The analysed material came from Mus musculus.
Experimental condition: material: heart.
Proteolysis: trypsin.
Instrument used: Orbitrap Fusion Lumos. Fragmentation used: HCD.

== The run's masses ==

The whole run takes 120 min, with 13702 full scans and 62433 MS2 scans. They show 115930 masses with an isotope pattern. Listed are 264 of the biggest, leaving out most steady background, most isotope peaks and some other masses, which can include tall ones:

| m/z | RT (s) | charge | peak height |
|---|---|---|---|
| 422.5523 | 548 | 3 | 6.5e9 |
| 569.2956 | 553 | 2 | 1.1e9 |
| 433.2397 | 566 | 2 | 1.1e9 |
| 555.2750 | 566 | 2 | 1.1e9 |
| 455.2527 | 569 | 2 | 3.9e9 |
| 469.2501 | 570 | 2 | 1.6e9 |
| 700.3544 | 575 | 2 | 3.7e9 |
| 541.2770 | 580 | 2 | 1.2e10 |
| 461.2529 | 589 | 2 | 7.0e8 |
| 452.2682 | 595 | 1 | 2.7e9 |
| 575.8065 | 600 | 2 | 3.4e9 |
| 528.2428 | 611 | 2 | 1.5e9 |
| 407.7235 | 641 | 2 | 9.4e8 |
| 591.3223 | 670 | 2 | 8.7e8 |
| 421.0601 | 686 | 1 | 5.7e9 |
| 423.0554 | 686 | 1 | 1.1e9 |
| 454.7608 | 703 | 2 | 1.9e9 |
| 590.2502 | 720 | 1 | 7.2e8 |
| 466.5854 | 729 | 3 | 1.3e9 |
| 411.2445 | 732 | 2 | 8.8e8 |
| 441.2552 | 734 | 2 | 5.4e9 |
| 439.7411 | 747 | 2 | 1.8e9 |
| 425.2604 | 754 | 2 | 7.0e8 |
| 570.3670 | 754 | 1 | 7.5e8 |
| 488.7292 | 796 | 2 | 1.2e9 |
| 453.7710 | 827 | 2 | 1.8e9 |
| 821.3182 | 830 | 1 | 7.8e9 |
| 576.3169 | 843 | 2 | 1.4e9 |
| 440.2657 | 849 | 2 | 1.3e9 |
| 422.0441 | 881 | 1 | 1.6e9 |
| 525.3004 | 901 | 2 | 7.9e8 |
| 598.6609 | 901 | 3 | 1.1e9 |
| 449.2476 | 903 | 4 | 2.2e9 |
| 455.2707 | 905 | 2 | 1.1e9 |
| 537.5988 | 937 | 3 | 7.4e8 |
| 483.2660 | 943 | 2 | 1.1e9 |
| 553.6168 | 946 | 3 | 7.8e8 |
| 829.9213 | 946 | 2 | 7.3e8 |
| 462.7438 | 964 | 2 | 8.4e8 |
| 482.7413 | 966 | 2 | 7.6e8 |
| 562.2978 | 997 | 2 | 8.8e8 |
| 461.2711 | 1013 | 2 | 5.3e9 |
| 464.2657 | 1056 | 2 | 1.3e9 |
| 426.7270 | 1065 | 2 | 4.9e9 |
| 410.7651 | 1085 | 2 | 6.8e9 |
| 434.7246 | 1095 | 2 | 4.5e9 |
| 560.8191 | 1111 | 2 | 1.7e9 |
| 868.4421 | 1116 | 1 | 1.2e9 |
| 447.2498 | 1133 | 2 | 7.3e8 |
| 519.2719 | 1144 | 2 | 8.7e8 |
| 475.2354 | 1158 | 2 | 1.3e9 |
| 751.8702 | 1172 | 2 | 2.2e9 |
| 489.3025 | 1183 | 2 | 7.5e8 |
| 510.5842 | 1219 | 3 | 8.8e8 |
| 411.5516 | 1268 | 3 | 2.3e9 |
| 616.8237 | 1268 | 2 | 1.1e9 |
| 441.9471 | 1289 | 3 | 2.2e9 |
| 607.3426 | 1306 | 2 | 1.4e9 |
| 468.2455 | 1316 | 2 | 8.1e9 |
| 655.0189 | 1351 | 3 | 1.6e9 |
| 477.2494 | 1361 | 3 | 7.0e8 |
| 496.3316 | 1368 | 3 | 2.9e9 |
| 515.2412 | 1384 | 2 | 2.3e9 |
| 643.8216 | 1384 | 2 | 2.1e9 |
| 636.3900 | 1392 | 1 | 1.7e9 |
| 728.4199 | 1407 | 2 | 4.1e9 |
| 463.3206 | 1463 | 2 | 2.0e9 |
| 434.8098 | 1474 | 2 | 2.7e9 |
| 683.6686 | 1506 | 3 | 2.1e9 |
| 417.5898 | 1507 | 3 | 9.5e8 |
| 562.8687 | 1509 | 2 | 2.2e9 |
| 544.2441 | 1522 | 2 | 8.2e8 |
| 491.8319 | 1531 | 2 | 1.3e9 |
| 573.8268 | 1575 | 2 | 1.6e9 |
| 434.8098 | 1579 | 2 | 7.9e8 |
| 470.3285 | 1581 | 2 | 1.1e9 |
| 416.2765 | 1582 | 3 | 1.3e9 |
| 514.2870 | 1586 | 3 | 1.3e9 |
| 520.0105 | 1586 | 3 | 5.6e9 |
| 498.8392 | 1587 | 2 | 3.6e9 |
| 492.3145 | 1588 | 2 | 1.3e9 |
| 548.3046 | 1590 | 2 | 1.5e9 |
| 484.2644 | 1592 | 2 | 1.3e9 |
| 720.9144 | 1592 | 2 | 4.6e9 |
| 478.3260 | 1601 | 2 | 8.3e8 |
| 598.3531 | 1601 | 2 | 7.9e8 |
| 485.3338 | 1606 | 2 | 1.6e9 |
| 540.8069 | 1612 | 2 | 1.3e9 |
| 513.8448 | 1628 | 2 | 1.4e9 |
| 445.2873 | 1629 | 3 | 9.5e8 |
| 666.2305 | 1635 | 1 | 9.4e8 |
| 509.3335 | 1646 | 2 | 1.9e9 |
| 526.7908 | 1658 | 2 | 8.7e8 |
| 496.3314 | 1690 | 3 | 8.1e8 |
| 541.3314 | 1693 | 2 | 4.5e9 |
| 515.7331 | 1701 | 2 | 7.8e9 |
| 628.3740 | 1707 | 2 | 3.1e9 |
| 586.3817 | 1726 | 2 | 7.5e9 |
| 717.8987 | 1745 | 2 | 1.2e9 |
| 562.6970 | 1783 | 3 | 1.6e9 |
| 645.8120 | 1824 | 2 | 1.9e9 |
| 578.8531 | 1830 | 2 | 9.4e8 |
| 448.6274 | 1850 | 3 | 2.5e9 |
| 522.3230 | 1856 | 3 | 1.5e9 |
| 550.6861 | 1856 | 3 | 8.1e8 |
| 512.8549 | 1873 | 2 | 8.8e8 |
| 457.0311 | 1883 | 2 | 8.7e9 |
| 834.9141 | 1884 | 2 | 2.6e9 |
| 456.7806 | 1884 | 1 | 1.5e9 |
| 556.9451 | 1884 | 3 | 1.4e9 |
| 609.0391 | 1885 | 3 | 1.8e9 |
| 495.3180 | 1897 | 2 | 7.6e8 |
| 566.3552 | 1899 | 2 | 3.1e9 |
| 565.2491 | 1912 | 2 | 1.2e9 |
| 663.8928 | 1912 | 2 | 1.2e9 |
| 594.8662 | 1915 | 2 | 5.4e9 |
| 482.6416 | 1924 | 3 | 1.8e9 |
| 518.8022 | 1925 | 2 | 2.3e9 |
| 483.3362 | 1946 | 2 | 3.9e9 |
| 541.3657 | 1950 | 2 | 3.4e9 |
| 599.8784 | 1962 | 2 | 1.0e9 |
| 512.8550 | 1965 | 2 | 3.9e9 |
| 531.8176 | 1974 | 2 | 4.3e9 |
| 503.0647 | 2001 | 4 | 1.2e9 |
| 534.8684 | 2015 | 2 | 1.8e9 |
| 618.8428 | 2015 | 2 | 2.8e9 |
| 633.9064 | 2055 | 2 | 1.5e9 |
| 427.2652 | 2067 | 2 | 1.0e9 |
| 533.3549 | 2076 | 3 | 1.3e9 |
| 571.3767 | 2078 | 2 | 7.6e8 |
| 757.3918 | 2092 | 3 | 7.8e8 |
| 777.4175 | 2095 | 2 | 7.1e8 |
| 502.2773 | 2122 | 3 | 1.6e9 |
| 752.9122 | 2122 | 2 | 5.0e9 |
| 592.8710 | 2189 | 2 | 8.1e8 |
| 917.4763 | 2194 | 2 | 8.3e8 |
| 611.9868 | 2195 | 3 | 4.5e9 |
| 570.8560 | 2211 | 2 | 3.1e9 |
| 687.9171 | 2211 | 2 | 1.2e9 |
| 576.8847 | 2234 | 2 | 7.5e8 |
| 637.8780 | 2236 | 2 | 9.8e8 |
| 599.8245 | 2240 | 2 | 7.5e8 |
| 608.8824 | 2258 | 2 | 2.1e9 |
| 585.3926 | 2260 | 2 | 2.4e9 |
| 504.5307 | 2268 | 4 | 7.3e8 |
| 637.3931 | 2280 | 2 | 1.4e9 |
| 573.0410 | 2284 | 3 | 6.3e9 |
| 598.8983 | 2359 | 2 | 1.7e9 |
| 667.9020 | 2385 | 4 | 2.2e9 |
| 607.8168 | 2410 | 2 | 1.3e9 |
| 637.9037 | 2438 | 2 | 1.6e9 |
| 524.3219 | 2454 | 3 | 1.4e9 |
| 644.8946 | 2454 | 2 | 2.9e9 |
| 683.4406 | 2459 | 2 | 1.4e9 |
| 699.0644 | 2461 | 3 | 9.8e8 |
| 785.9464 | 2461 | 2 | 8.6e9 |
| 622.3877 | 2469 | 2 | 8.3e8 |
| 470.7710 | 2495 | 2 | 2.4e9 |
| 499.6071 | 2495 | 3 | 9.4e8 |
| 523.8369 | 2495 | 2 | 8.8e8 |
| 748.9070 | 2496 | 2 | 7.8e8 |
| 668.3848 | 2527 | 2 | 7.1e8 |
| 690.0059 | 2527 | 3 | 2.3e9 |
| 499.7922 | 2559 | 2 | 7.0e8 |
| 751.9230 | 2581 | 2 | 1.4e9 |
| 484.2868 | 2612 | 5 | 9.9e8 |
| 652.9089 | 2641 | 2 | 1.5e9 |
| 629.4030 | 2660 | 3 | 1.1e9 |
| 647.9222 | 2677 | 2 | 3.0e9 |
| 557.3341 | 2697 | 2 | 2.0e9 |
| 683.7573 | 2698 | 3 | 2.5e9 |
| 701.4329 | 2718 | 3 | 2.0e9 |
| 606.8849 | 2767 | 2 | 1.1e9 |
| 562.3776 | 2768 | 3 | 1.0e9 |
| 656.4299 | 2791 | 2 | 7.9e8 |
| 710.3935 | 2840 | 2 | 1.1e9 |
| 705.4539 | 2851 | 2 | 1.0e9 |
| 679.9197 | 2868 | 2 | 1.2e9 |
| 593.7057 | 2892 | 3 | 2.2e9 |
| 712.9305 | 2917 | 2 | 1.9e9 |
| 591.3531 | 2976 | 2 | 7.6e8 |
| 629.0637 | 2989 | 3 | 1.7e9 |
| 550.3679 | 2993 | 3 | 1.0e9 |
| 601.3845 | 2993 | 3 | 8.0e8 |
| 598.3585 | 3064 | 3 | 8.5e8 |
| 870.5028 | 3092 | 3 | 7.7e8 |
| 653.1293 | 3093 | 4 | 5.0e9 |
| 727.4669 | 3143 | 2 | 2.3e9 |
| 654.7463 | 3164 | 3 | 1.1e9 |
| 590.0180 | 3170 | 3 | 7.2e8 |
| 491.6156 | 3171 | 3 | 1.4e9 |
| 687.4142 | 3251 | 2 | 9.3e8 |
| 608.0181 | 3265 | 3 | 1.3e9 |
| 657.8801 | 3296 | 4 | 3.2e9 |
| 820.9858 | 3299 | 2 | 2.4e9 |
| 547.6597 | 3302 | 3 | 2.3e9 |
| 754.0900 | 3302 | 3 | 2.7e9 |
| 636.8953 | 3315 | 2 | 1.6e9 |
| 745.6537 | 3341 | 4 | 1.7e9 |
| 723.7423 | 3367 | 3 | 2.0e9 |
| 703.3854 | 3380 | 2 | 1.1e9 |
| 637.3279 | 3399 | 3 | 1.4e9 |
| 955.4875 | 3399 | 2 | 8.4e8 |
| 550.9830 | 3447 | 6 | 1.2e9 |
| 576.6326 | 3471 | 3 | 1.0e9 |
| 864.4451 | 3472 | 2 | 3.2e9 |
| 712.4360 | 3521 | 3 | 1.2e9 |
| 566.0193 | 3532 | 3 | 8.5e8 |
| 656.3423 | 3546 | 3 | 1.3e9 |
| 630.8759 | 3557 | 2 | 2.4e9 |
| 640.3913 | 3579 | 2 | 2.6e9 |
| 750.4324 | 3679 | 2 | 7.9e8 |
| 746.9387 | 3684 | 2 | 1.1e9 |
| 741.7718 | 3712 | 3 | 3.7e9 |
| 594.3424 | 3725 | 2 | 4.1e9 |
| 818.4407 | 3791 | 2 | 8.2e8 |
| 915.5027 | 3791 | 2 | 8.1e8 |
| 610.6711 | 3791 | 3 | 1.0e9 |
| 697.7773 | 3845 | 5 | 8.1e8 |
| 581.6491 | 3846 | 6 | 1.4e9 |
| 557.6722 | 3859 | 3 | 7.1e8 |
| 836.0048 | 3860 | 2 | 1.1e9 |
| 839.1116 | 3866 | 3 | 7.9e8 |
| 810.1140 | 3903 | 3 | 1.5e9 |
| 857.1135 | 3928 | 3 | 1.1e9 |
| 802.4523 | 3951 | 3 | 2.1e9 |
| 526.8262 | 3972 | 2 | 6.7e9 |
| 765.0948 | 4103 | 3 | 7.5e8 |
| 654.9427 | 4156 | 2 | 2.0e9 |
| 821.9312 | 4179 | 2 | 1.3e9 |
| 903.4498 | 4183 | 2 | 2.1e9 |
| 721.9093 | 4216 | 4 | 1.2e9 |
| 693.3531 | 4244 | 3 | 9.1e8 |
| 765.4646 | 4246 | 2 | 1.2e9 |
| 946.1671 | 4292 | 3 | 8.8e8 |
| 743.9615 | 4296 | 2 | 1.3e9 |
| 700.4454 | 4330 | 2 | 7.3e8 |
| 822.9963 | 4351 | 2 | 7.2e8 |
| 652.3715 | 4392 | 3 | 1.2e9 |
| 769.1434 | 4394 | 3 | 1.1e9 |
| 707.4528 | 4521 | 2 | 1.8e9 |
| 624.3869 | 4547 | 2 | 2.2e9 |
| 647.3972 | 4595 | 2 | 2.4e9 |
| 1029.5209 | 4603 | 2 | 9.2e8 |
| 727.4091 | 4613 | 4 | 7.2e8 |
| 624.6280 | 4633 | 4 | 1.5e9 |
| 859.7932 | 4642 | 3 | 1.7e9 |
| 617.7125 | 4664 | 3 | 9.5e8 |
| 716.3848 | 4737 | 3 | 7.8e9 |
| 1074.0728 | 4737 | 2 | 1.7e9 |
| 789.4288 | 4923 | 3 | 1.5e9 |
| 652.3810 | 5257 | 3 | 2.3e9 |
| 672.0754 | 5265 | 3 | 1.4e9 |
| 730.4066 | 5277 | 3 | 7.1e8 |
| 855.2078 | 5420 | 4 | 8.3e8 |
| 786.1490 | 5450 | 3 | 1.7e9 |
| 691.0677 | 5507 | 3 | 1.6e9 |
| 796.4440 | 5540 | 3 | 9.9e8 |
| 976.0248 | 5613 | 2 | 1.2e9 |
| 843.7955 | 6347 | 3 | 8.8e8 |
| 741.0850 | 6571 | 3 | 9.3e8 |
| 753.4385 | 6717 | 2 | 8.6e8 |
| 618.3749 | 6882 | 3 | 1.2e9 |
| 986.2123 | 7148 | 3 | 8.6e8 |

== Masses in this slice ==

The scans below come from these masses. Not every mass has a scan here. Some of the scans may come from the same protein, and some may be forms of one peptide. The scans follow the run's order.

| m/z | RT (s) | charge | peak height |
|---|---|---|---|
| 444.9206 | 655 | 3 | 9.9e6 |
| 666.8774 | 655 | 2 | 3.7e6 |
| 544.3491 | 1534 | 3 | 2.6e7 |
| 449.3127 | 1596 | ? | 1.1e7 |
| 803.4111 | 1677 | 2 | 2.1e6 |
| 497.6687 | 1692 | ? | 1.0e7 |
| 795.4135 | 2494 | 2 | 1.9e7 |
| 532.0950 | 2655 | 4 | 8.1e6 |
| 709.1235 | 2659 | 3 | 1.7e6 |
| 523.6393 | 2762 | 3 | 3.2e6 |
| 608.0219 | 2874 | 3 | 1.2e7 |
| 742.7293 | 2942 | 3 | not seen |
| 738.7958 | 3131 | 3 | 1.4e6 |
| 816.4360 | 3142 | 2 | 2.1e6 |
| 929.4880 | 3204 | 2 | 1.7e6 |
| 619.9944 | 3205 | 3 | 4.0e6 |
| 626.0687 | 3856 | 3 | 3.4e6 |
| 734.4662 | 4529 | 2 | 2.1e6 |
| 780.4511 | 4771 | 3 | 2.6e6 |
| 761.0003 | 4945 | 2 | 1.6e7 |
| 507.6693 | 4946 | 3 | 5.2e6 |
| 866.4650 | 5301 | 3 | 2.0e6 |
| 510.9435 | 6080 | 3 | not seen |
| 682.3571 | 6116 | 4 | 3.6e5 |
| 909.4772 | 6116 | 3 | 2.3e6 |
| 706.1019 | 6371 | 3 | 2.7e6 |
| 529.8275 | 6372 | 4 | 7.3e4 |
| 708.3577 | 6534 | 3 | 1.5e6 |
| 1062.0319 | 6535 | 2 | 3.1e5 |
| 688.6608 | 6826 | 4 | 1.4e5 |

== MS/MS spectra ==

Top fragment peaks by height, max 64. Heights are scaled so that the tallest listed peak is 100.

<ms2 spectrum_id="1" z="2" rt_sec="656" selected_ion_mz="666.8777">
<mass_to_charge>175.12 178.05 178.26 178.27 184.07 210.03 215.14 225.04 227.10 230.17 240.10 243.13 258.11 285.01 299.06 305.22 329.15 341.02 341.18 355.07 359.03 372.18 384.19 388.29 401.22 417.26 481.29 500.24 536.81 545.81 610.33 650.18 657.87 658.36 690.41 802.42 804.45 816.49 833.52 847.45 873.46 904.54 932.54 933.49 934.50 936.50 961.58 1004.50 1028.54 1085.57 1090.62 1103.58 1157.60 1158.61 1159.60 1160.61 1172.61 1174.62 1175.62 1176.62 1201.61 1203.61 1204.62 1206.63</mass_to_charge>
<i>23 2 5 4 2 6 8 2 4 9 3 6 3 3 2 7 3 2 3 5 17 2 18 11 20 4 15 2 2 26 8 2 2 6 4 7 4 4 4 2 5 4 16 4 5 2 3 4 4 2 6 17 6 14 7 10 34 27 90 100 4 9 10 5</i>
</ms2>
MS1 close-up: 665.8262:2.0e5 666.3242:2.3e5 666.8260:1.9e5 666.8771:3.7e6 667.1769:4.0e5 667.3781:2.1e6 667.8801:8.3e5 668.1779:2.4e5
Identified fragments: 175.12 (y1 +R) | 401.22 (y3 +PE) | 833.52 (y4 +K[TMTpro]) | 417.26 (y4^2) | 961.58 (y5 +Q) | 481.29 (y5^2) | 1090.62 (y6 +E) | 545.81 (y6^2) | 610.33 (y7^2 +E) | 243.13 (b2 +LE) | 372.18 (b3 +E) | 500.24 (b4 +Q) | 932.54 (b5 +K[TMTpro]) | 384.19 (y3-17) | 816.49 (y4-17) | 536.81 (y6-18^2) | 215.14 (a2) | 904.54 (a5) | 657.87 (precursor-18^2) | 658.36 (precursor-17^2) | 690.41 (internal EQK[TMTpro]) | 305.22 (cleaved tag)
Candidates, best first:
  LEEQK[TMTpro]PER [very strong]
Source protein: Translationally-controlled tumor protein (Tpt1, P63028)

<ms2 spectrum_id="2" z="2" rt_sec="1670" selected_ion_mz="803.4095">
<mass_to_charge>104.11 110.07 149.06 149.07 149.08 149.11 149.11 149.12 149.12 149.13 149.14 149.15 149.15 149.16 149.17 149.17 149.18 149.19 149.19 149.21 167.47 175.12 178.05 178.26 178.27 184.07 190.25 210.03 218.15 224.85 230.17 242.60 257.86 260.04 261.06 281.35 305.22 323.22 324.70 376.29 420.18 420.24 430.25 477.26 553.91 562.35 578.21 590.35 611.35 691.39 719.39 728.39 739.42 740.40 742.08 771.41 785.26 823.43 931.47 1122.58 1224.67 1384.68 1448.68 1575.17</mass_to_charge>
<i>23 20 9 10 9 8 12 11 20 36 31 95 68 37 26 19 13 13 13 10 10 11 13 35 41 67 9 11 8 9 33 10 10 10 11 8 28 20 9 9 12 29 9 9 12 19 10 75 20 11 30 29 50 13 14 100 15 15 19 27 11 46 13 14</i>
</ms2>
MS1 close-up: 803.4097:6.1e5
Identified fragments: 611.35 (y2 +K[TMTpro]C[Carbamidomethyl]) | 740.40 (y3 +E) | 420.24 (b1 +[TMTpro]-D) | 477.26 (b2 +G) | 590.35 (b3 +L) | 719.39 (b4 +E) | 823.43 (y4-64) | 1122.58 (y7-64) | 931.47 (b6-64) | 562.35 (a3) | 691.39 (a4) | 771.41 (precursor-64^2) | 305.22 (cleaved tag)
Candidates, best first:
  [TMTpro]-DGLEM[Oxidation]EK[TMTpro]C[Carbamidomethyl] [strong]
Source protein: Translationally-controlled tumor protein (Tpt1, P63028)

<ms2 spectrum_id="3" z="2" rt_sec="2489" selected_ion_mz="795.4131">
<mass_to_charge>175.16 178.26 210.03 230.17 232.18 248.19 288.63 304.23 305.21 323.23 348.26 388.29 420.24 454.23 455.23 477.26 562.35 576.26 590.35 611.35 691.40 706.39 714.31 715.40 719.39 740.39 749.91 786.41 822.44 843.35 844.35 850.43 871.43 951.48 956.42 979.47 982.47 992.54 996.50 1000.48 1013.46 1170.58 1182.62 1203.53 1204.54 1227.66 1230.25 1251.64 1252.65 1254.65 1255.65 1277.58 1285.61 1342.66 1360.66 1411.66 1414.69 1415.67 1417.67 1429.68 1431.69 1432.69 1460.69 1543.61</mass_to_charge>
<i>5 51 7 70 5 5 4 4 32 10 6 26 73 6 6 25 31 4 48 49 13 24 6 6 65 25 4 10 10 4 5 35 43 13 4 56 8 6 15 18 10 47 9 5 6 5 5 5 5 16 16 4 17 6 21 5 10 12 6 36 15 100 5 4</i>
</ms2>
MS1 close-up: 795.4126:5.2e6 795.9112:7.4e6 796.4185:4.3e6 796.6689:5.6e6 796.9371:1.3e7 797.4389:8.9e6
Against scan 2, this peptide measures about 15.99 Da lighter. Recurring here: scan 2's b1, b2, b3, b4, y2 and y3.
Identified fragments: 611.35 (y2 +K[TMTpro]C[Carbamidomethyl]) | 740.39 (y3 +E) | 871.43 (y4 +M) | 1000.48 (y5 +E) | 1170.58 (y7 +GL) | 420.24 (b1 +[TMTpro]-D) | 477.26 (b2 +G) | 590.35 (b3 +L) | 719.39 (b4 +E) | 850.43 (b5 +M) | 979.47 (b6 +E) | 706.39 (b7^2 +K[TMTpro]) | 982.47 (y5-18) | 562.35 (a3) | 691.40 (a4) | 822.44 (a5) | 951.48 (a6) | 786.41 (precursor-18^2) | 305.21 (cleaved tag)
Candidates, best first:
  [TMTpro]-DGLEMEK[TMTpro]C[Carbamidomethyl] [very strong]
Source protein: Translationally-controlled tumor protein (Tpt1, P63028)

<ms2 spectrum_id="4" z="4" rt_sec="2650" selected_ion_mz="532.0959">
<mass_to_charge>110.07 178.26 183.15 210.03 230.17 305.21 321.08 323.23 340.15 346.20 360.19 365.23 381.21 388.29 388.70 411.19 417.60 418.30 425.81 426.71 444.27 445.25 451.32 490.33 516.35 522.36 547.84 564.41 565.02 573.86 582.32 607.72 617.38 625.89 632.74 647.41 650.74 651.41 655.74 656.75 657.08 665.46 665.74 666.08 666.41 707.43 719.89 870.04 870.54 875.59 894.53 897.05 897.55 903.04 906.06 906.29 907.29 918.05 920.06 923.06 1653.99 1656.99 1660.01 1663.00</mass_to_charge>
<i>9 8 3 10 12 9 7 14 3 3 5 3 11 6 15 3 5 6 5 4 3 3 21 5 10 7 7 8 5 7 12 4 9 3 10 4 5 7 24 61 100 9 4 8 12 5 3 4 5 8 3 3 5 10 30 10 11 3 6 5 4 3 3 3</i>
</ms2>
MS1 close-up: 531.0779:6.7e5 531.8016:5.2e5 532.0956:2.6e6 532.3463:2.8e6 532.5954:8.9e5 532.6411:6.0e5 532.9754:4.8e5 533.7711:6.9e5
Identified fragments: 451.32 (y1 +K[TMTpro]) | 564.41 (y2 +I) | 665.46 (y3 +T) | 875.59 (y5 +PI) | 516.35 (y6^2 +R) | 573.86 (y7^2 +D) | 418.30 (b1 +[TMTpro]-I) | 425.81 (b2^2 +K[TMTpro]) | 490.33 (b3^2 +E) | 547.84 (b4^2 +D) | 625.89 (b5^2 +R) | 417.60 (b5^3) | 617.38 (b5-17^2) | 305.21 (cleaved tag)
Candidates, best first:
  [TMTpro]-IK[TMTpro]EDRPITIK[TMTpro] [very strong]
Source protein: Vacuolar protein sorting-associated protein 28 homolog (Vps28, Q9D1C8)

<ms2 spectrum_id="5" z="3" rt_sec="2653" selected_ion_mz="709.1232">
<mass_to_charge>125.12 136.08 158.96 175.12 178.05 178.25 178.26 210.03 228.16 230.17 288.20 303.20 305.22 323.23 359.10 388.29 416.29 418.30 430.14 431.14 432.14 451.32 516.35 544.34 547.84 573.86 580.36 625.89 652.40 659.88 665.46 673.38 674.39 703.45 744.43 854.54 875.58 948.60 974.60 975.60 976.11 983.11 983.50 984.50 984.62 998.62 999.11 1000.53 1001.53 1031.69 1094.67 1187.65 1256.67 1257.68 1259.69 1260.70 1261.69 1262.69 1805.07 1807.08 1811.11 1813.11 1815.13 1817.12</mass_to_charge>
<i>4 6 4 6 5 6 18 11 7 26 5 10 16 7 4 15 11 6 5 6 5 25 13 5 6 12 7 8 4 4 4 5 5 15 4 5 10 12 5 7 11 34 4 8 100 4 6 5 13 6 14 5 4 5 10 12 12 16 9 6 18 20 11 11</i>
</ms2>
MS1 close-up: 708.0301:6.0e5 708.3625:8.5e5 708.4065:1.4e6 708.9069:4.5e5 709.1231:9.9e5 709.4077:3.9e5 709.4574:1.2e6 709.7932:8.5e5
Same neutral mass as scan 4, in a different charge state and at about the same time. Shared peaks include scan 4's b1, b4^2, b5^2, y1, y3, y5, y6^2 and y7^2.
Identified fragments: 451.32 (y1 +K[TMTpro]) | 665.46 (y3 +TI) | 875.58 (y5 +PI) | 1031.69 (y6 +R) | 516.35 (y6^2) | 573.86 (y7^2 +D) | 854.54 (y9^2 +K[TMTpro]E) | 418.30 (b1 +[TMTpro]-I) | 1094.67 (b4 +K[TMTpro]ED) | 547.84 (b4^2) | 625.89 (b5^2 +R) | 703.45 (precursor-17^3) | 305.22 (cleaved tag)
Candidates, best first:
  [TMTpro]-IK[TMTpro]EDRPITIK[TMTpro] [very strong]
Source protein: Vacuolar protein sorting-associated protein 28 homolog (Vps28, Q9D1C8)

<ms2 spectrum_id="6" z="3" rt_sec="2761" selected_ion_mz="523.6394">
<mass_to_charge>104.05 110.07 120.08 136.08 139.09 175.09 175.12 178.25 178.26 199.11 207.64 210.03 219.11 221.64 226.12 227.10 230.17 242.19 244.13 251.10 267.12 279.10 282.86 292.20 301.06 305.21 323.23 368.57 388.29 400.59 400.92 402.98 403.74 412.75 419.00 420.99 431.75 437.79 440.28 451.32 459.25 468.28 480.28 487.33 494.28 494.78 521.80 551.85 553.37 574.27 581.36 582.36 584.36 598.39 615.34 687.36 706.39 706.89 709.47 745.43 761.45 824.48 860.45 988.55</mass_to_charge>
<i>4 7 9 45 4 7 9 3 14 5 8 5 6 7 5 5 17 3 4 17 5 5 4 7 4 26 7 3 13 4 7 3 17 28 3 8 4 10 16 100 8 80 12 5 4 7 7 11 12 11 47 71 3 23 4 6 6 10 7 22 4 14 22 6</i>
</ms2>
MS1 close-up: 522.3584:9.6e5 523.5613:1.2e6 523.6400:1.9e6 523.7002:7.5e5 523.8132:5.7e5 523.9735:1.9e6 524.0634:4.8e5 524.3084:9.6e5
Identified fragments: 451.32 (y1 +K[TMTpro]) | 582.36 (y2 +M) | 745.43 (y3 +Y) | 860.45 (y4 +D) | 824.48 (b4) | 412.75 (b4^2) | 494.28 (b5^2 +Y) | 403.74 (b4-18^2) | 104.05 (imm. M) | 136.08 (imm. Y) | 305.21 (cleaved tag)
Candidates, best first:
  YIK[TMTpro]DYMK[TMTpro] [strong]
Source protein: Translationally-controlled tumor protein (Tpt1, P63028)

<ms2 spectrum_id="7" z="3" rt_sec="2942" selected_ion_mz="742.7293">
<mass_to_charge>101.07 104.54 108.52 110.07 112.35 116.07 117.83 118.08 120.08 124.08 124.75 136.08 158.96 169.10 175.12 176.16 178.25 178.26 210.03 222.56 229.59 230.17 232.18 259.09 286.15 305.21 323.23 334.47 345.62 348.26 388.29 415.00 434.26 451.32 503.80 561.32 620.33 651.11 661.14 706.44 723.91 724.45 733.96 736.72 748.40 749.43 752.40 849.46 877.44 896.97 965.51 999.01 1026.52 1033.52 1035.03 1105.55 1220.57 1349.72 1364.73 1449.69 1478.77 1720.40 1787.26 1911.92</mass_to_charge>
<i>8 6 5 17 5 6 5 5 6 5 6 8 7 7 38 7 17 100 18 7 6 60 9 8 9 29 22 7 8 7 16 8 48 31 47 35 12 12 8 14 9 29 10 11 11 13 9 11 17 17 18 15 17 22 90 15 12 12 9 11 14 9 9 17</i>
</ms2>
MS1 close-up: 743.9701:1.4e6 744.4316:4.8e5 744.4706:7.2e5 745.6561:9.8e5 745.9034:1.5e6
Identified fragments: 175.12 (y1 +R) | 503.80 (y6^2) | 561.32 (y7^2 +D) | 1349.72 (y9 +LD) | 1478.77 (y10 +E) | 896.97 (y12^2 +WQ) | 434.26 (b1 +[TMTpro]-E) | 620.33 (b2 +W) | 748.40 (b3 +Q) | 877.44 (b4 +E) | 1105.55 (b6 +LD) | 1220.57 (b7 +D) | 1026.52 (b12^2) | 286.15 (y2-17) | 736.72 (precursor-18^3) | 101.07 (imm. Q) | 305.21 (cleaved tag)
Candidates, best first:
  [TMTpro]-EWQELDDAEK[TMTpro]AQR [very strong]
Source protein: 26S proteasome non-ATPase regulatory subunit 2 (Psmd2, Q8VDM4)

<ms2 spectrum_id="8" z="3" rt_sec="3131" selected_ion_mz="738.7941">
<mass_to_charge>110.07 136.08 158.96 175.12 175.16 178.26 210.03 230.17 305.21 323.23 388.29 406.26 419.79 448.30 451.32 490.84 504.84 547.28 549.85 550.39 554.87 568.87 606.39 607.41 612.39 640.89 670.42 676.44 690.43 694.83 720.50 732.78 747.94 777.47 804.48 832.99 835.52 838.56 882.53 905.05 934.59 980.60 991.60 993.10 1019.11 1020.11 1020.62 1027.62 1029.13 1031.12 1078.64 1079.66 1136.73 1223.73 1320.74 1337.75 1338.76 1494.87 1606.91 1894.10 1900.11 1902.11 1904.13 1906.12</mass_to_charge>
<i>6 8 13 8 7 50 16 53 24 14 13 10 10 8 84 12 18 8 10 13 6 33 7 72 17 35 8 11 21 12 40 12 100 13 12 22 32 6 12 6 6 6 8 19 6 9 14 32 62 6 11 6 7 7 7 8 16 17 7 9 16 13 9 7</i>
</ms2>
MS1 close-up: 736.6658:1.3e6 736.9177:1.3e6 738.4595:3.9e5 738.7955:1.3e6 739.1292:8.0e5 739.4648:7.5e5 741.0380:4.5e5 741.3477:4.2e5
Identified fragments: 451.32 (y1 +K[TMTpro]) | 550.39 (y2 +V) | 607.41 (y3 +G) | 720.50 (y4 +I) | 835.52 (y5 +D) | 934.59 (y6 +V) | 991.60 (y7 +G) | 1078.64 (y8 +S) | 905.05 (y12^2) | 406.26 (b1 +[TMTpro]-T) | 838.56 (b2 +K[TMTpro]) | 419.79 (b2^2) | 448.30 (b3^2 +G) | 504.84 (b4^2 +L) | 1136.73 (b5 +Q) | 568.87 (b5^2) | 612.39 (b6^2 +S) | 640.89 (b7^2 +G) | 690.43 (b8^2 +V) | 1494.87 (b9 +D) | 747.94 (b9^2) | 804.48 (b10^2 +I) | 832.99 (b11^2 +G) | 882.53 (b12^2 +V) | 732.78 (precursor-18^3) | 305.21 (cleaved tag)
Candidates, best first:
  [TMTpro]-TK[TMTpro]GLQSGVDIGVK[TMTpro] [very strong]
Source protein: Calponin-2 (Cnn2, Q08093)

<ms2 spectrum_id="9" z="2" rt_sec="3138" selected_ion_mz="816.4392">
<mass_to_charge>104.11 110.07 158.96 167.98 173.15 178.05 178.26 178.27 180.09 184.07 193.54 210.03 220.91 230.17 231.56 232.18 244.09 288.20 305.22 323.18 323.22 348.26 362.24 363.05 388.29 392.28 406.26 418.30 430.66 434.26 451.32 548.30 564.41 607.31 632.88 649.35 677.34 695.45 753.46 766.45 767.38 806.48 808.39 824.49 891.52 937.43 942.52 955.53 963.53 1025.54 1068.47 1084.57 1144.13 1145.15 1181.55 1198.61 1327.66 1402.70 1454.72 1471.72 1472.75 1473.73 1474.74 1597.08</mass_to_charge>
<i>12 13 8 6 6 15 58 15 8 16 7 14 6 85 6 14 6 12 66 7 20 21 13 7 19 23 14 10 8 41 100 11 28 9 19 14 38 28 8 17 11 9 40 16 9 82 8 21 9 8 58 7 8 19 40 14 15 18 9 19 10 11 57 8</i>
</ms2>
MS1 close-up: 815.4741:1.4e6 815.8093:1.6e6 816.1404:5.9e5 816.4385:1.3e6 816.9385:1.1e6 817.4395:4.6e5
Identified fragments: 451.32 (y1 +K[TMTpro]) | 564.41 (y2 +I) | 695.45 (y3 +M) | 824.49 (y4 +E) | 955.53 (y5 +M) | 1084.57 (y6 +E) | 1198.61 (y7 +N) | 434.26 (b1 +[TMTpro]-E) | 548.30 (b2 +N) | 677.34 (b3 +E) | 808.39 (b4 +M) | 937.43 (b5 +E) | 1068.47 (b6 +M) | 1181.55 (b7 +I) | 806.48 (y4-18) | 406.26 (a1) | 649.35 (a3) | 244.09 (internal NE) | 305.22 (cleaved tag)
Candidates, best first:
  [TMTpro]-ENEMEMIK[TMTpro] [very strong]
Source protein: Cholinesterase (Bche, Q03311)

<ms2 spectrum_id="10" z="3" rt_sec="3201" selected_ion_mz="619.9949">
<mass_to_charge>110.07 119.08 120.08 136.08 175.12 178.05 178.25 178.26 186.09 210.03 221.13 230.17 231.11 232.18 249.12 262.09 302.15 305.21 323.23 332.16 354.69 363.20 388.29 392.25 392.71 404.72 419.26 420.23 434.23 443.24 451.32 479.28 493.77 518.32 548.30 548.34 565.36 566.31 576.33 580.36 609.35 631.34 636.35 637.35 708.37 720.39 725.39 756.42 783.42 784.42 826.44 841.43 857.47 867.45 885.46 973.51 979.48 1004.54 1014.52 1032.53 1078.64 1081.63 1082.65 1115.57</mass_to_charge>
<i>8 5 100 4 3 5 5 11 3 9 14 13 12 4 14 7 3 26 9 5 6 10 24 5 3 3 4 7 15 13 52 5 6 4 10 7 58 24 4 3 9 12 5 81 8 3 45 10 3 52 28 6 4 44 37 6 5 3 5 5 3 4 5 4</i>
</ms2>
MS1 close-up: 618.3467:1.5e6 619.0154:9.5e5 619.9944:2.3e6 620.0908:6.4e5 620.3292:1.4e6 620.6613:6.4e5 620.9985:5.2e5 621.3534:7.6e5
Identified fragments: 451.32 (y1 +K[TMTpro]) | 565.36 (y2 +N) | 725.39 (y3 +C[Carbamidomethyl]) | 363.20 (y3^2) | 826.44 (y4 +T) | 973.51 (y5 +F) | 392.25 (b1 +[TMTpro]-S) | 479.28 (b2 +S) | 566.31 (b3 +S) | 637.35 (b4 +A) | 784.42 (b5 +F) | 885.46 (b6 +T) | 1032.53 (b7 +F) | 708.37 (y3-17) | 354.69 (y3-17^2) | 404.72 (y4-18^2) | 548.30 (b3-18) | 867.45 (b6-18) | 1014.52 (b7-18) | 1115.57 (b8-18) | 609.35 (a4) | 756.42 (a5) | 857.47 (a6) | 1004.54 (a7) | 221.13 (internal FT-28) | 231.11 (internal FT-18) | 249.12 (internal FT) | 262.09 (internal TC[Carbamidomethyl]) | 120.08 (imm. F) | 305.21 (cleaved tag)
Candidates, best first:
  [TMTpro]-SSSAFTFTC[Carbamidomethyl]NK[TMTpro] [very strong]
Source protein: F-box only protein 40 (Fbxo40, P62932)

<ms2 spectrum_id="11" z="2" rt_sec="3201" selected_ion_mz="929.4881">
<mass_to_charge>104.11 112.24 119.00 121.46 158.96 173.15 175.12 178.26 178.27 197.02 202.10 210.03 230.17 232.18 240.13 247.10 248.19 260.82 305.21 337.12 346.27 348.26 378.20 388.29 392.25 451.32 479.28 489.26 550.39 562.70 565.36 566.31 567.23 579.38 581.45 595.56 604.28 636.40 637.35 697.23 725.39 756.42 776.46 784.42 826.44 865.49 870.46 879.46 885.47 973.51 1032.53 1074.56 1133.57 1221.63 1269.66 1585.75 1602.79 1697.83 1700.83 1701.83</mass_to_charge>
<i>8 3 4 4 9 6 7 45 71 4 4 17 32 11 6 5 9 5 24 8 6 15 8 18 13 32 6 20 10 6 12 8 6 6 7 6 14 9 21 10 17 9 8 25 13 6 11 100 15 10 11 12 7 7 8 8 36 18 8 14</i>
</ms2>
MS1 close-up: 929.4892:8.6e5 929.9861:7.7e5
Same neutral mass as scan 10, at another charge and at about the same time. Recurring here: scan 10's b5, b6, b7, y1, y2, y3, y4 and y5.
Identified fragments: 451.32 (y1 +K[TMTpro]) | 565.36 (y2 +N) | 725.39 (y3 +C[Carbamidomethyl]) | 826.44 (y4 +T) | 973.51 (y5 +F) | 1074.56 (y6 +T) | 1221.63 (y7 +F) | 392.25 (b1 +[TMTpro]-S) | 479.28 (b2 +S) | 566.31 (b3 +S) | 637.35 (b4 +A) | 784.42 (b5 +F) | 885.47 (b6 +T) | 1032.53 (b7 +F) | 756.42 (a5) | 305.21 (cleaved tag)
Candidates, best first:
  [TMTpro]-SSSAFTFTC[Carbamidomethyl]NK[TMTpro] [very strong]
Source protein: F-box only protein 40 (Fbxo40, P62932)

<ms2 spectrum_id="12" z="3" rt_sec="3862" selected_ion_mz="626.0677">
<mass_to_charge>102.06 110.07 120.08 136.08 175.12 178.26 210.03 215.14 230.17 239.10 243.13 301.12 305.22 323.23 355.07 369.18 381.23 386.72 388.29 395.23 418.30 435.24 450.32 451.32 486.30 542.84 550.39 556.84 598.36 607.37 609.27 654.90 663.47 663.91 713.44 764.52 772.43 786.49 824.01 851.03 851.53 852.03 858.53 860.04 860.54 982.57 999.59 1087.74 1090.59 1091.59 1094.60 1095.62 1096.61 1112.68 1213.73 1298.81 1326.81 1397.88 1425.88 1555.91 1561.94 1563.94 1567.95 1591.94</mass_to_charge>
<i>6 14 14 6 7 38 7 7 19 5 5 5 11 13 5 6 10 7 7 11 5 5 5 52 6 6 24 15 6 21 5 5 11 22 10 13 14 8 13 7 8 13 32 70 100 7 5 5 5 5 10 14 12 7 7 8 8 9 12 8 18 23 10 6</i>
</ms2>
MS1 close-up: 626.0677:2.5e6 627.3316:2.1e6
Identified fragments: 451.32 (y1 +K[TMTpro]) | 550.39 (y2 +V) | 663.47 (y3 +L) | 764.52 (y4 +T) | 1087.74 (y7 +PLL) | 395.23 (b4^2) | 999.59 (b6 +PL) | 1112.68 (b7 +L) | 556.84 (b7^2) | 1213.73 (b8 +T) | 607.37 (b8^2) | 1326.81 (b9 +L) | 663.91 (b9^2) | 1425.88 (b10 +V) | 713.44 (b10^2) | 486.30 (b2-18) | 772.43 (b4-17) | 386.72 (b4-17^2) | 435.24 (b5-17^2) | 982.57 (b6-17) | 598.36 (b8-18^2) | 654.90 (b9-18^2) | 1298.81 (a9) | 1397.88 (a10) | 102.06 (imm. E) | 305.22 (cleaved tag)
Candidates, best first:
  [TMTpro]-AQREPLLTLVK[TMTpro] [very strong]
Source protein: 26S proteasome non-ATPase regulatory subunit 2 (Psmd2, Q8VDM4)

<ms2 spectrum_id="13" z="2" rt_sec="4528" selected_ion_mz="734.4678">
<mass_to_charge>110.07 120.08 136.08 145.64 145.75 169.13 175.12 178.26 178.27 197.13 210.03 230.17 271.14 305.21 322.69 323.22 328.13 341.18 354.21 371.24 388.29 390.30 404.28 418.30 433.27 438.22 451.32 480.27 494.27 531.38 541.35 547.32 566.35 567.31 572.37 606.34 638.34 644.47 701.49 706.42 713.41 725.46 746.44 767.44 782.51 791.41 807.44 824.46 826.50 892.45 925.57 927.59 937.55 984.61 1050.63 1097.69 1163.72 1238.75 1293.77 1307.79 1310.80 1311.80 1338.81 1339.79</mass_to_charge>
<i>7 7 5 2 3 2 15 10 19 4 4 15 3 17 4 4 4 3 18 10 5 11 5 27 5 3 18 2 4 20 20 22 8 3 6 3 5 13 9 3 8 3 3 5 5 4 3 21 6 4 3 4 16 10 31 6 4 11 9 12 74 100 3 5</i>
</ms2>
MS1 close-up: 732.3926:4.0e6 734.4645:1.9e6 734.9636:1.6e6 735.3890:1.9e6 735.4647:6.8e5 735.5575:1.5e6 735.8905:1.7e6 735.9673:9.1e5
Identified fragments: 175.12 (y1 +R) | 371.24 (y3 +PV) | 541.35 (y5 +GI) | 767.44 (y7 +PE) | 824.46 (y8 +G) | 937.55 (y9 +L) | 1050.63 (y10 +L) | 418.30 (b1 +[TMTpro]-I) | 531.38 (b2 +L) | 644.47 (b3 +L) | 701.49 (b4 +G) | 927.59 (b6 +PE) | 984.61 (b7 +G) | 1097.69 (b8 +I) | 354.21 (y3-17) | 807.44 (y8-17) | 390.30 (a1) | 725.46 (precursor-18^2) | 305.21 (cleaved tag)
Candidates, best first:
  [TMTpro]-ILLGPEGIPVR [very strong]
Source protein: Stabilin-1 (Stab1, G3X973)

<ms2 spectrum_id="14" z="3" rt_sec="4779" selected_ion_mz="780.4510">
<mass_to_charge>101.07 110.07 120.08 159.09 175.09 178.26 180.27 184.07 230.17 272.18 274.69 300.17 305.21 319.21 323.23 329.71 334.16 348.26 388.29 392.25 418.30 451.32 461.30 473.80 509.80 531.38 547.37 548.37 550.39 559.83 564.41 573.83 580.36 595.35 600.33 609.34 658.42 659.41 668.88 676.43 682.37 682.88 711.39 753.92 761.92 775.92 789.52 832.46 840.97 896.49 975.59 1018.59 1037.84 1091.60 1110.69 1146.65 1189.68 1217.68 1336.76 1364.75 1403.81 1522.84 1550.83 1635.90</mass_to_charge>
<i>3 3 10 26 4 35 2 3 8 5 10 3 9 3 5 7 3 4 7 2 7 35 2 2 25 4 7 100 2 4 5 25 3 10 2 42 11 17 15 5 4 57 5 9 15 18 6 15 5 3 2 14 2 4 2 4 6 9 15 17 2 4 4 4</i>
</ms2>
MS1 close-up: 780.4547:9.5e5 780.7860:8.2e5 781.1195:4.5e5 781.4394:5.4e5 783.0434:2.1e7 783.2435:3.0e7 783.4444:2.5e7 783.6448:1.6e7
Identified fragments: 451.32 (y1 +K[TMTpro]) | 548.37 (y2 +P) | 274.69 (y2^2) | 676.43 (y3 +Q) | 789.52 (y4 +L) | 975.59 (y5 +W) | 1018.59 (b6) | 509.80 (b6^2) | 1146.65 (b7 +Q) | 573.83 (b7^2) | 1217.68 (b8 +A) | 609.34 (b8^2) | 1364.75 (b9 +F) | 682.88 (b9^2) | 1550.83 (b10 +W) | 775.92 (b10^2) | 832.46 (b11^2 +L) | 896.49 (b12^2 +Q) | 658.42 (y3-18) | 659.41 (y3-17) | 1189.68 (a8) | 1336.76 (a9) | 1522.84 (a10) | 272.18 (internal WL-28) | 300.17 (internal WL) | 334.16 (internal FW) | 101.07 (imm. Q) | 120.08 (imm. F) | 159.09 (imm. W) | 305.21 (cleaved tag)
Candidates, best first:
  [TMTpro]-RLSLEDQAFWLQPK[TMTpro] [very strong]
Source protein: Stabilin-1 (Stab1, G3X973)

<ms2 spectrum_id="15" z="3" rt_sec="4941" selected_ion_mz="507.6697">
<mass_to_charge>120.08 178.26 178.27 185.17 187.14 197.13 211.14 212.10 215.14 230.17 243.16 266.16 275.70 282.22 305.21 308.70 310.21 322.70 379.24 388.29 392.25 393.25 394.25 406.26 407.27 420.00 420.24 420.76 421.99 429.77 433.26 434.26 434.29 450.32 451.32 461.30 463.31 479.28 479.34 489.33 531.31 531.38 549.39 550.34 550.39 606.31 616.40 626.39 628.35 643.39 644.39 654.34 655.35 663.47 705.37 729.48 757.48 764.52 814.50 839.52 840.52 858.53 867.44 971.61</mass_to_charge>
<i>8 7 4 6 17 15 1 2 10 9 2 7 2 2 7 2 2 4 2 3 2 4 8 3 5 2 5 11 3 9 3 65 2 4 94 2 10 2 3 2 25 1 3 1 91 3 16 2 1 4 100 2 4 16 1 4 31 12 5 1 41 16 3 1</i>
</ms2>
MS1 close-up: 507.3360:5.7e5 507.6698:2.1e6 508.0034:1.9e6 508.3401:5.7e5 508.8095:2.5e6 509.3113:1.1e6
Relative to scan 12, this peptide measures about 355.19 Da lighter. Shared peaks include scan 12's y1, y2, y3 and y4. Moved by the same mass: scan 12's b6 to 644.39 (b3 here), b7 to 757.48 (b4 here), b8 to 858.53 (b5 here), b9 to 971.61 (b6 here).
Identified fragments: 451.32 (y1 +K[TMTpro]) | 550.39 (y2 +V) | 275.70 (y2^2) | 663.47 (y3 +L) | 764.52 (y4 +T) | 434.26 (b1 +[TMTpro]-E) | 531.31 (b2 +P) | 644.39 (b3 +L) | 757.48 (b4 +L) | 858.53 (b5 +T) | 971.61 (b6 +L) | 626.39 (b3-18) | 840.52 (b5-18) | 406.26 (a1) | 616.40 (a3) | 729.48 (a4) | 187.14 (internal LT-28) | 197.13 (internal LT-18) | 211.14 (internal PL) | 215.14 (internal LT) | 305.21 (cleaved tag)
Candidates, best first:
  [TMTpro]-EPLLTLVK[TMTpro] [very strong]
Source protein: 26S proteasome non-ATPase regulatory subunit 2 (Psmd2, Q8VDM4)

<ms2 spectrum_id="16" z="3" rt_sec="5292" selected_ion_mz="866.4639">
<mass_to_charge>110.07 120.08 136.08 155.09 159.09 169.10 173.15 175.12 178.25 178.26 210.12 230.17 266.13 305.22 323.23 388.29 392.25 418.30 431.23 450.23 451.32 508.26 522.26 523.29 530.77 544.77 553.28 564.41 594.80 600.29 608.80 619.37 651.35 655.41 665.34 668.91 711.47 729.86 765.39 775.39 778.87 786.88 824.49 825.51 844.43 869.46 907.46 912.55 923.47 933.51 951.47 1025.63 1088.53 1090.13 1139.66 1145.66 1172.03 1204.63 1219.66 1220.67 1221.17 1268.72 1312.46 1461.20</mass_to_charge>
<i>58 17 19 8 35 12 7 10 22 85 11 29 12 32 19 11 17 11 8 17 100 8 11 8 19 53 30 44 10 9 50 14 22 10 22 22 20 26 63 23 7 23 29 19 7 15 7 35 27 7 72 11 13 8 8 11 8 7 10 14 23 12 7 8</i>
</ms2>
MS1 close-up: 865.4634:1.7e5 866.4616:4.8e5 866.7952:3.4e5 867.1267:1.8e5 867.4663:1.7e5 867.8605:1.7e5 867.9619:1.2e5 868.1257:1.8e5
Identified fragments: 451.32 (y1 +K[TMTpro]) | 564.41 (y2 +I) | 711.47 (y3 +F) | 825.51 (y4 +N) | 912.55 (y5 +S) | 1025.63 (y6 +L) | 1268.72 (y8 +EN) | 392.25 (b1 +[TMTpro]-S) | 523.29 (b2 +M) | 651.35 (b3 +Q) | 765.39 (b4 +N) | 951.47 (b5 +W) | 1088.53 (b6 +H) | 544.77 (b6^2) | 608.80 (b7^2 +Q) | 665.34 (b8^2 +L) | 729.86 (b9^2 +E) | 786.88 (b10^2 +N) | 600.29 (b7-17^2) | 923.47 (a5) | 266.13 (internal HQ) | 110.07 (imm. H) | 120.08 (imm. F) | 159.09 (imm. W) | 305.22 (cleaved tag)
Candidates, best first:
  [TMTpro]-SMQNWHQLENLSNFIK[TMTpro] [very strong]
Source protein: Calponin-2 (Cnn2, Q08093)

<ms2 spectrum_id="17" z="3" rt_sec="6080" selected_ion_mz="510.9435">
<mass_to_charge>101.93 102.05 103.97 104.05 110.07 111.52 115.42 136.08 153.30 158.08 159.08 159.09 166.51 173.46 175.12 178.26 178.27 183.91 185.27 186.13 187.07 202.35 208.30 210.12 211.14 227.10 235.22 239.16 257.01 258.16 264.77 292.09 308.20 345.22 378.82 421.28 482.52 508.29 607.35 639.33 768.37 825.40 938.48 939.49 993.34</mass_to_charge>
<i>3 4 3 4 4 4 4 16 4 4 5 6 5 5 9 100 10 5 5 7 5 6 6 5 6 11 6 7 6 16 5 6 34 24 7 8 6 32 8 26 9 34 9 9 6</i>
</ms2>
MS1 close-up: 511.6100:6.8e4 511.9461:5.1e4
Identified fragments: no ion series assigned
Candidates, best first: not identified

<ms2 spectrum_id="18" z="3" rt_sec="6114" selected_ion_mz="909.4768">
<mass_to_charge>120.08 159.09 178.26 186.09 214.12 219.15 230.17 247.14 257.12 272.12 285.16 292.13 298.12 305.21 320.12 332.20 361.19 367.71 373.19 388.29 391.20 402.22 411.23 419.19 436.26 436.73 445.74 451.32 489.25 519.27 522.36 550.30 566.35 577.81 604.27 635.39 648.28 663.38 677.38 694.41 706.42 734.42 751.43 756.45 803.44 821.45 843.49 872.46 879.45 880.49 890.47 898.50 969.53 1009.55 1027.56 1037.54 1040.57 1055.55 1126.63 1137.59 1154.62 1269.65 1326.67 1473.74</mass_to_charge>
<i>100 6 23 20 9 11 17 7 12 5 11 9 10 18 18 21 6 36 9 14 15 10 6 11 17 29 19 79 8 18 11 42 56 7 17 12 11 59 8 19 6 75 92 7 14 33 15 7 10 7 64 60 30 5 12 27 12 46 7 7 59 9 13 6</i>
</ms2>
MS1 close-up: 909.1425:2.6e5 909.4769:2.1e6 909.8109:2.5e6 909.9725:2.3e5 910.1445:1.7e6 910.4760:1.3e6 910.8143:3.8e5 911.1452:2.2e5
Identified fragments: 451.32 (y1 +K[TMTpro]) | 566.35 (y2 +D) | 694.41 (y3 +Q) | 751.43 (y4 +G) | 898.50 (y5 +F) | 969.53 (y6 +A) | 1040.57 (y7 +A) | 577.81 (y8^2 +N) | 436.26 (b1 +[TMTpro]-M) | 550.30 (b2 +N) | 663.38 (b3 +L) | 734.42 (b4 +A) | 821.45 (b5 +S) | 1055.55 (b7 +SF) | 1154.62 (b8 +V) | 1269.65 (b9 +N[Deamidated]) | 1326.67 (b10 +G) | 1473.74 (b11 +F) | 677.38 (y3-17) | 880.49 (y5-18) | 803.44 (b5-18) | 890.47 (b6-18) | 1037.54 (b7-18) | 1137.59 (b8-17) | 635.39 (a3) | 706.42 (a4) | 1027.56 (a7) | 1126.63 (a8) | 186.09 (internal NA) | 214.12 (internal VN) | 219.15 (internal FV-28) | 247.14 (internal FV) | 257.12 (internal NAA) | 272.12 (internal VN[Deamidated]G) | 285.16 (internal VNA) | 320.12 (internal N[Deamidated]GF) | 361.19 (internal FVN) | 419.19 (internal FVN[Deamidated]G) | 120.08 (imm. F) | 305.21 (cleaved tag)
Candidates, best first:
  [TMTpro]-MNLASSFVN[Deamidated]GFVNAAFGQDK[TMTpro] [very strong]
Source protein: 26S proteasome non-ATPase regulatory subunit 2 (Psmd2, Q8VDM4)

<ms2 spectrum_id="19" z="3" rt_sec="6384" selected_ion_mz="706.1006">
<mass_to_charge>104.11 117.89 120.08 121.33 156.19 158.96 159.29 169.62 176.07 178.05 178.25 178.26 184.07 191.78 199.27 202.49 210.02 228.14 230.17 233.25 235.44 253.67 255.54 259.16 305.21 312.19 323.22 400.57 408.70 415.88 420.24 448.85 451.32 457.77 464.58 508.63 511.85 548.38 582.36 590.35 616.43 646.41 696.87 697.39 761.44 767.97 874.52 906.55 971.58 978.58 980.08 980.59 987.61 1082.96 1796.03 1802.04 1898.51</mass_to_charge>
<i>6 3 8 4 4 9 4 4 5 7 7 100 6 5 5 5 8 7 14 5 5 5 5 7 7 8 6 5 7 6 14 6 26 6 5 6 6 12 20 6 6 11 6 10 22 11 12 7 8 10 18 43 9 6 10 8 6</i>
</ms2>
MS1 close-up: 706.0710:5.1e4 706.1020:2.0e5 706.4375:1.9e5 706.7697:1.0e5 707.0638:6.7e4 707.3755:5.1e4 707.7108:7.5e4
Identified fragments: 451.32 (y1 +K[TMTpro]) | 582.36 (y2 +M) | 697.39 (y3 +D) | 420.24 (b1 +[TMTpro]-D) | 646.41 (b3 +LL) | 761.44 (b4 +D) | 874.52 (b5 +I) | 987.61 (b6 +I) | 767.97 (b8^2 +K[TMTpro]D) | 305.21 (cleaved tag)
Candidates, best first:
  [TMTpro]-DLLDIIK[TMTpro]DMK[TMTpro] [very strong]
Source protein: Small ribosomal subunit protein mS31 (Mrps31, Q61733)

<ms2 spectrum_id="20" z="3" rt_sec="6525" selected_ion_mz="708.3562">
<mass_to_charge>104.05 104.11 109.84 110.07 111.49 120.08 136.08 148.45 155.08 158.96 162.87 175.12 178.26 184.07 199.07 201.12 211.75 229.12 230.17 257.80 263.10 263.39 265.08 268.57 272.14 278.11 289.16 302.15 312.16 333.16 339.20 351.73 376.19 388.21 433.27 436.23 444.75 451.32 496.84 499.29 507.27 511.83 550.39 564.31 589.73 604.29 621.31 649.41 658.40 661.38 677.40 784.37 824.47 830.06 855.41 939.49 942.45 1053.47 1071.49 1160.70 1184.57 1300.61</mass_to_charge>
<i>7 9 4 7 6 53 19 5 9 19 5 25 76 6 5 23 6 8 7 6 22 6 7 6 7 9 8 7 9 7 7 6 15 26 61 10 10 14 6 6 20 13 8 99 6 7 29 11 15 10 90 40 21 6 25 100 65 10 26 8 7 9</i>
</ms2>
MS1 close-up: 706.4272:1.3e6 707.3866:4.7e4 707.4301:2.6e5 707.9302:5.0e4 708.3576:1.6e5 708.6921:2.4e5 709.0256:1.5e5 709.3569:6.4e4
Identified fragments: 175.12 (y1 +R) | 289.16 (y2 +N) | 436.23 (y3 +F) | 507.27 (y4 +A) | 621.31 (y5 +N) | 784.37 (y6 +Y) | 855.41 (y7 +A) | 942.45 (y8 +S) | 1071.49 (y9 +E) | 1184.57 (y10 +L) | 433.27 (b1 +[TMTpro]-Q) | 564.31 (b2 +M) | 677.40 (b3 +L) | 824.47 (b4 +F) | 939.49 (b5 +D) | 272.14 (y2-17) | 604.29 (y5-17) | 1053.47 (y9-18) | 649.41 (a3) | 201.12 (internal DL-28) | 229.12 (internal DL) | 263.10 (internal FD) | 278.11 (internal YN) | 333.16 (internal NAF) | 376.19 (internal LFD) | 104.05 (imm. M) | 120.08 (imm. F) | 136.08 (imm. Y)
Candidates, best first:
  [TMTpro]-QMLFDLESAYNAFNR [very strong]
Source protein: Vacuolar protein sorting-associated protein 28 homolog (Vps28, Q9D1C8)

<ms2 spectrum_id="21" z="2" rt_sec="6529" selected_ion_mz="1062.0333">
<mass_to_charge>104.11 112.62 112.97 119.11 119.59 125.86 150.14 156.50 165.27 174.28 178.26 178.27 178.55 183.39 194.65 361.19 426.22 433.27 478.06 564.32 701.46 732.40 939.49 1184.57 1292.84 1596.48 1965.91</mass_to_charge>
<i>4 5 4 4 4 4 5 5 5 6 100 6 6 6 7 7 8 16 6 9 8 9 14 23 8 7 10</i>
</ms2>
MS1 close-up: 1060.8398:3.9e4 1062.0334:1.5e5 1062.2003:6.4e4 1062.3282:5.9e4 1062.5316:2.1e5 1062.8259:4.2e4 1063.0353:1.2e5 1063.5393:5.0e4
The same neutral mass as scan 20, at another charge and at about the same time. Shared peaks include scan 20's b1, b2, b5 and y10.
Identified fragments: 1184.57 (y10) | 433.27 (b1 +[TMTpro]-Q) | 564.32 (b2 +M) | 939.49 (b5 +LFD)
Candidates, best first:
  [TMTpro]-QMLFDLESAYNAFNR [weak]
Source protein: Vacuolar protein sorting-associated protein 28 homolog (Vps28, Q9D1C8), if the peptide is right

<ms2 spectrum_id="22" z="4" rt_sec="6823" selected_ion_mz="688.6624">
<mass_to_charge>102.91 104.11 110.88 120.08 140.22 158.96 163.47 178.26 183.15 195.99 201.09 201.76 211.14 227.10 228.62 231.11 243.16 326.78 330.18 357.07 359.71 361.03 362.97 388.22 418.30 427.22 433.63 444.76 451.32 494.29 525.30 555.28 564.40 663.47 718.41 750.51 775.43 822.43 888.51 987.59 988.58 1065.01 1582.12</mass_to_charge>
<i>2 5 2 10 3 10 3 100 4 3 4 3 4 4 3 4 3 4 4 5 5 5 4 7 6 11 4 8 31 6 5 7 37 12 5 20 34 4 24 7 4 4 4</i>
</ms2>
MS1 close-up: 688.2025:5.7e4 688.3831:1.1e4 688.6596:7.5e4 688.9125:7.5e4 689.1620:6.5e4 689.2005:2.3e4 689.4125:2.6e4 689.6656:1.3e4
Identified fragments: 451.32 (y1 +K[TMTpro]) | 564.40 (y2 +I) | 663.47 (y3 +V) | 750.51 (y4 +S) | 418.30 (b1 +[TMTpro]-L) | 718.41 (b4 +N[Deamidated]GQ) | 775.43 (b5 +G) | 888.51 (b6 +L) | 987.59 (b7 +V) | 183.15 (internal LP-28) | 211.14 (internal LP) | 427.22 (internal PLTD) | 555.28 (internal PLTDQ) | 120.08 (imm. F)
Candidates, best first:
  [TMTpro]-LN[Deamidated]GQGLVFTLPLTDQVSVIK[TMTpro] [moderate]
  [TMTpro]-LNGQ[Deamidated]GLVFTLPLTDQVSVIK[TMTpro] [very weak]
Source protein: Splicing factor 3A subunit 1 (Sf3a1, Q8K4Z5)

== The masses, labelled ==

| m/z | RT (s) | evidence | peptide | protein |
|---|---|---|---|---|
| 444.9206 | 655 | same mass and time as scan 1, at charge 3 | LEEQK[TMTpro]PER | Tpt1 |
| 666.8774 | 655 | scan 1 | LEEQK[TMTpro]PER | Tpt1 |
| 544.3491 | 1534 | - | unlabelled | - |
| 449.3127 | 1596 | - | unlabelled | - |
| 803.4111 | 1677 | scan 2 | [TMTpro]-DGLEM[Oxidation]EK[TMTpro]C[Carbamidomethyl] | Tpt1 |
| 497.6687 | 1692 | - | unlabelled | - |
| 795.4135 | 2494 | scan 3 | [TMTpro]-DGLEMEK[TMTpro]C[Carbamidomethyl] | Tpt1 |
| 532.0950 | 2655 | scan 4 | [TMTpro]-IK[TMTpro]EDRPITIK[TMTpro] | Vps28 |
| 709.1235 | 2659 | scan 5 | [TMTpro]-IK[TMTpro]EDRPITIK[TMTpro] | Vps28 |
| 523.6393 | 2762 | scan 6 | YIK[TMTpro]DYMK[TMTpro] | Tpt1 |
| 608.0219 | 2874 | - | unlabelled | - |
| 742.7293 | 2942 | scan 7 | [TMTpro]-EWQELDDAEK[TMTpro]AQR | Psmd2 |
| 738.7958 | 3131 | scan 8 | [TMTpro]-TK[TMTpro]GLQSGVDIGVK[TMTpro] | Cnn2 |
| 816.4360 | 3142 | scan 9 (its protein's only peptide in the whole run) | [TMTpro]-ENEMEMIK[TMTpro] | Bche (rests on one peptide) |
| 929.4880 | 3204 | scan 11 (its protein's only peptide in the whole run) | [TMTpro]-SSSAFTFTC[Carbamidomethyl]NK[TMTpro] | Fbxo40 (rests on one peptide) |
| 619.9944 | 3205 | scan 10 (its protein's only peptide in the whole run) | [TMTpro]-SSSAFTFTC[Carbamidomethyl]NK[TMTpro] | Fbxo40 (rests on one peptide) |
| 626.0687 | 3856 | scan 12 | [TMTpro]-AQREPLLTLVK[TMTpro] | Psmd2 |
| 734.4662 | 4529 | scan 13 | [TMTpro]-ILLGPEGIPVR | Stab1 |
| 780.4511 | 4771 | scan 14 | [TMTpro]-RLSLEDQAFWLQPK[TMTpro] | Stab1 |
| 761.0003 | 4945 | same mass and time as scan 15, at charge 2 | [TMTpro]-EPLLTLVK[TMTpro] | Psmd2 |
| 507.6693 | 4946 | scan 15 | [TMTpro]-EPLLTLVK[TMTpro] | Psmd2 |
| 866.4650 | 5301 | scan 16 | [TMTpro]-SMQNWHQLENLSNFIK[TMTpro] | Cnn2 |
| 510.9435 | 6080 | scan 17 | unlabelled | - |
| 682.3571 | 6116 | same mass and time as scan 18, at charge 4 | [TMTpro]-MNLASSFVN[Deamidated]GFVNAAFGQDK[TMTpro] | Psmd2 |
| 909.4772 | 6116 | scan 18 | [TMTpro]-MNLASSFVN[Deamidated]GFVNAAFGQDK[TMTpro] | Psmd2 |
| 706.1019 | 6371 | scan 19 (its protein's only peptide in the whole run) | [TMTpro]-DLLDIIK[TMTpro]DMK[TMTpro] | Mrps31 (rests on one peptide) |
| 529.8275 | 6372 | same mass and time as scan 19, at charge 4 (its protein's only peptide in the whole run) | [TMTpro]-DLLDIIK[TMTpro]DMK[TMTpro] | Mrps31 (rests on one peptide) |
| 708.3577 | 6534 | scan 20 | [TMTpro]-QMLFDLESAYNAFNR | Vps28 |
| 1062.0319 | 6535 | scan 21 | [TMTpro]-QMLFDLESAYNAFNR (uncertain) | Vps28, if the peptide is right |
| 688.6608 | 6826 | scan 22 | [TMTpro]-LN[Deamidated]GQGLVFTLPLTDQVSVIK[TMTpro] (site uncertain) | Sf3a1 |

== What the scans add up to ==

- Scans 1, 2, 3 and 6: 3 peptides of Translationally-controlled tumor protein (Tpt1, P63028). These scans cover residues 91-97, 103-110 and 165-172 of its 172 residues.
- Scans 4, 5 and 20: 2 peptides of Vacuolar protein sorting-associated protein 28 homolog (Vps28, Q9D1C8). These scans cover residues 110-119 and 203-217 of its 221 residues. Scan 21 may belong here too.
- Scans 7, 12, 15 and 18: 4 peptides of 26S proteasome non-ATPase regulatory subunit 2 (Psmd2, Q8VDM4). These scans cover residues 169-189 and 370-389 of its 908 residues.
- Scans 8 and 16: 2 peptides of Calponin-2 (Cnn2, Q08093). These scans cover residues 78-93 and 133-145 of its 305 residues.
- Scans 13 and 14: 2 peptides of Stabilin-1 (Stab1, G3X973). These scans cover residues 614-624 and 1034-1047 of its 2571 residues.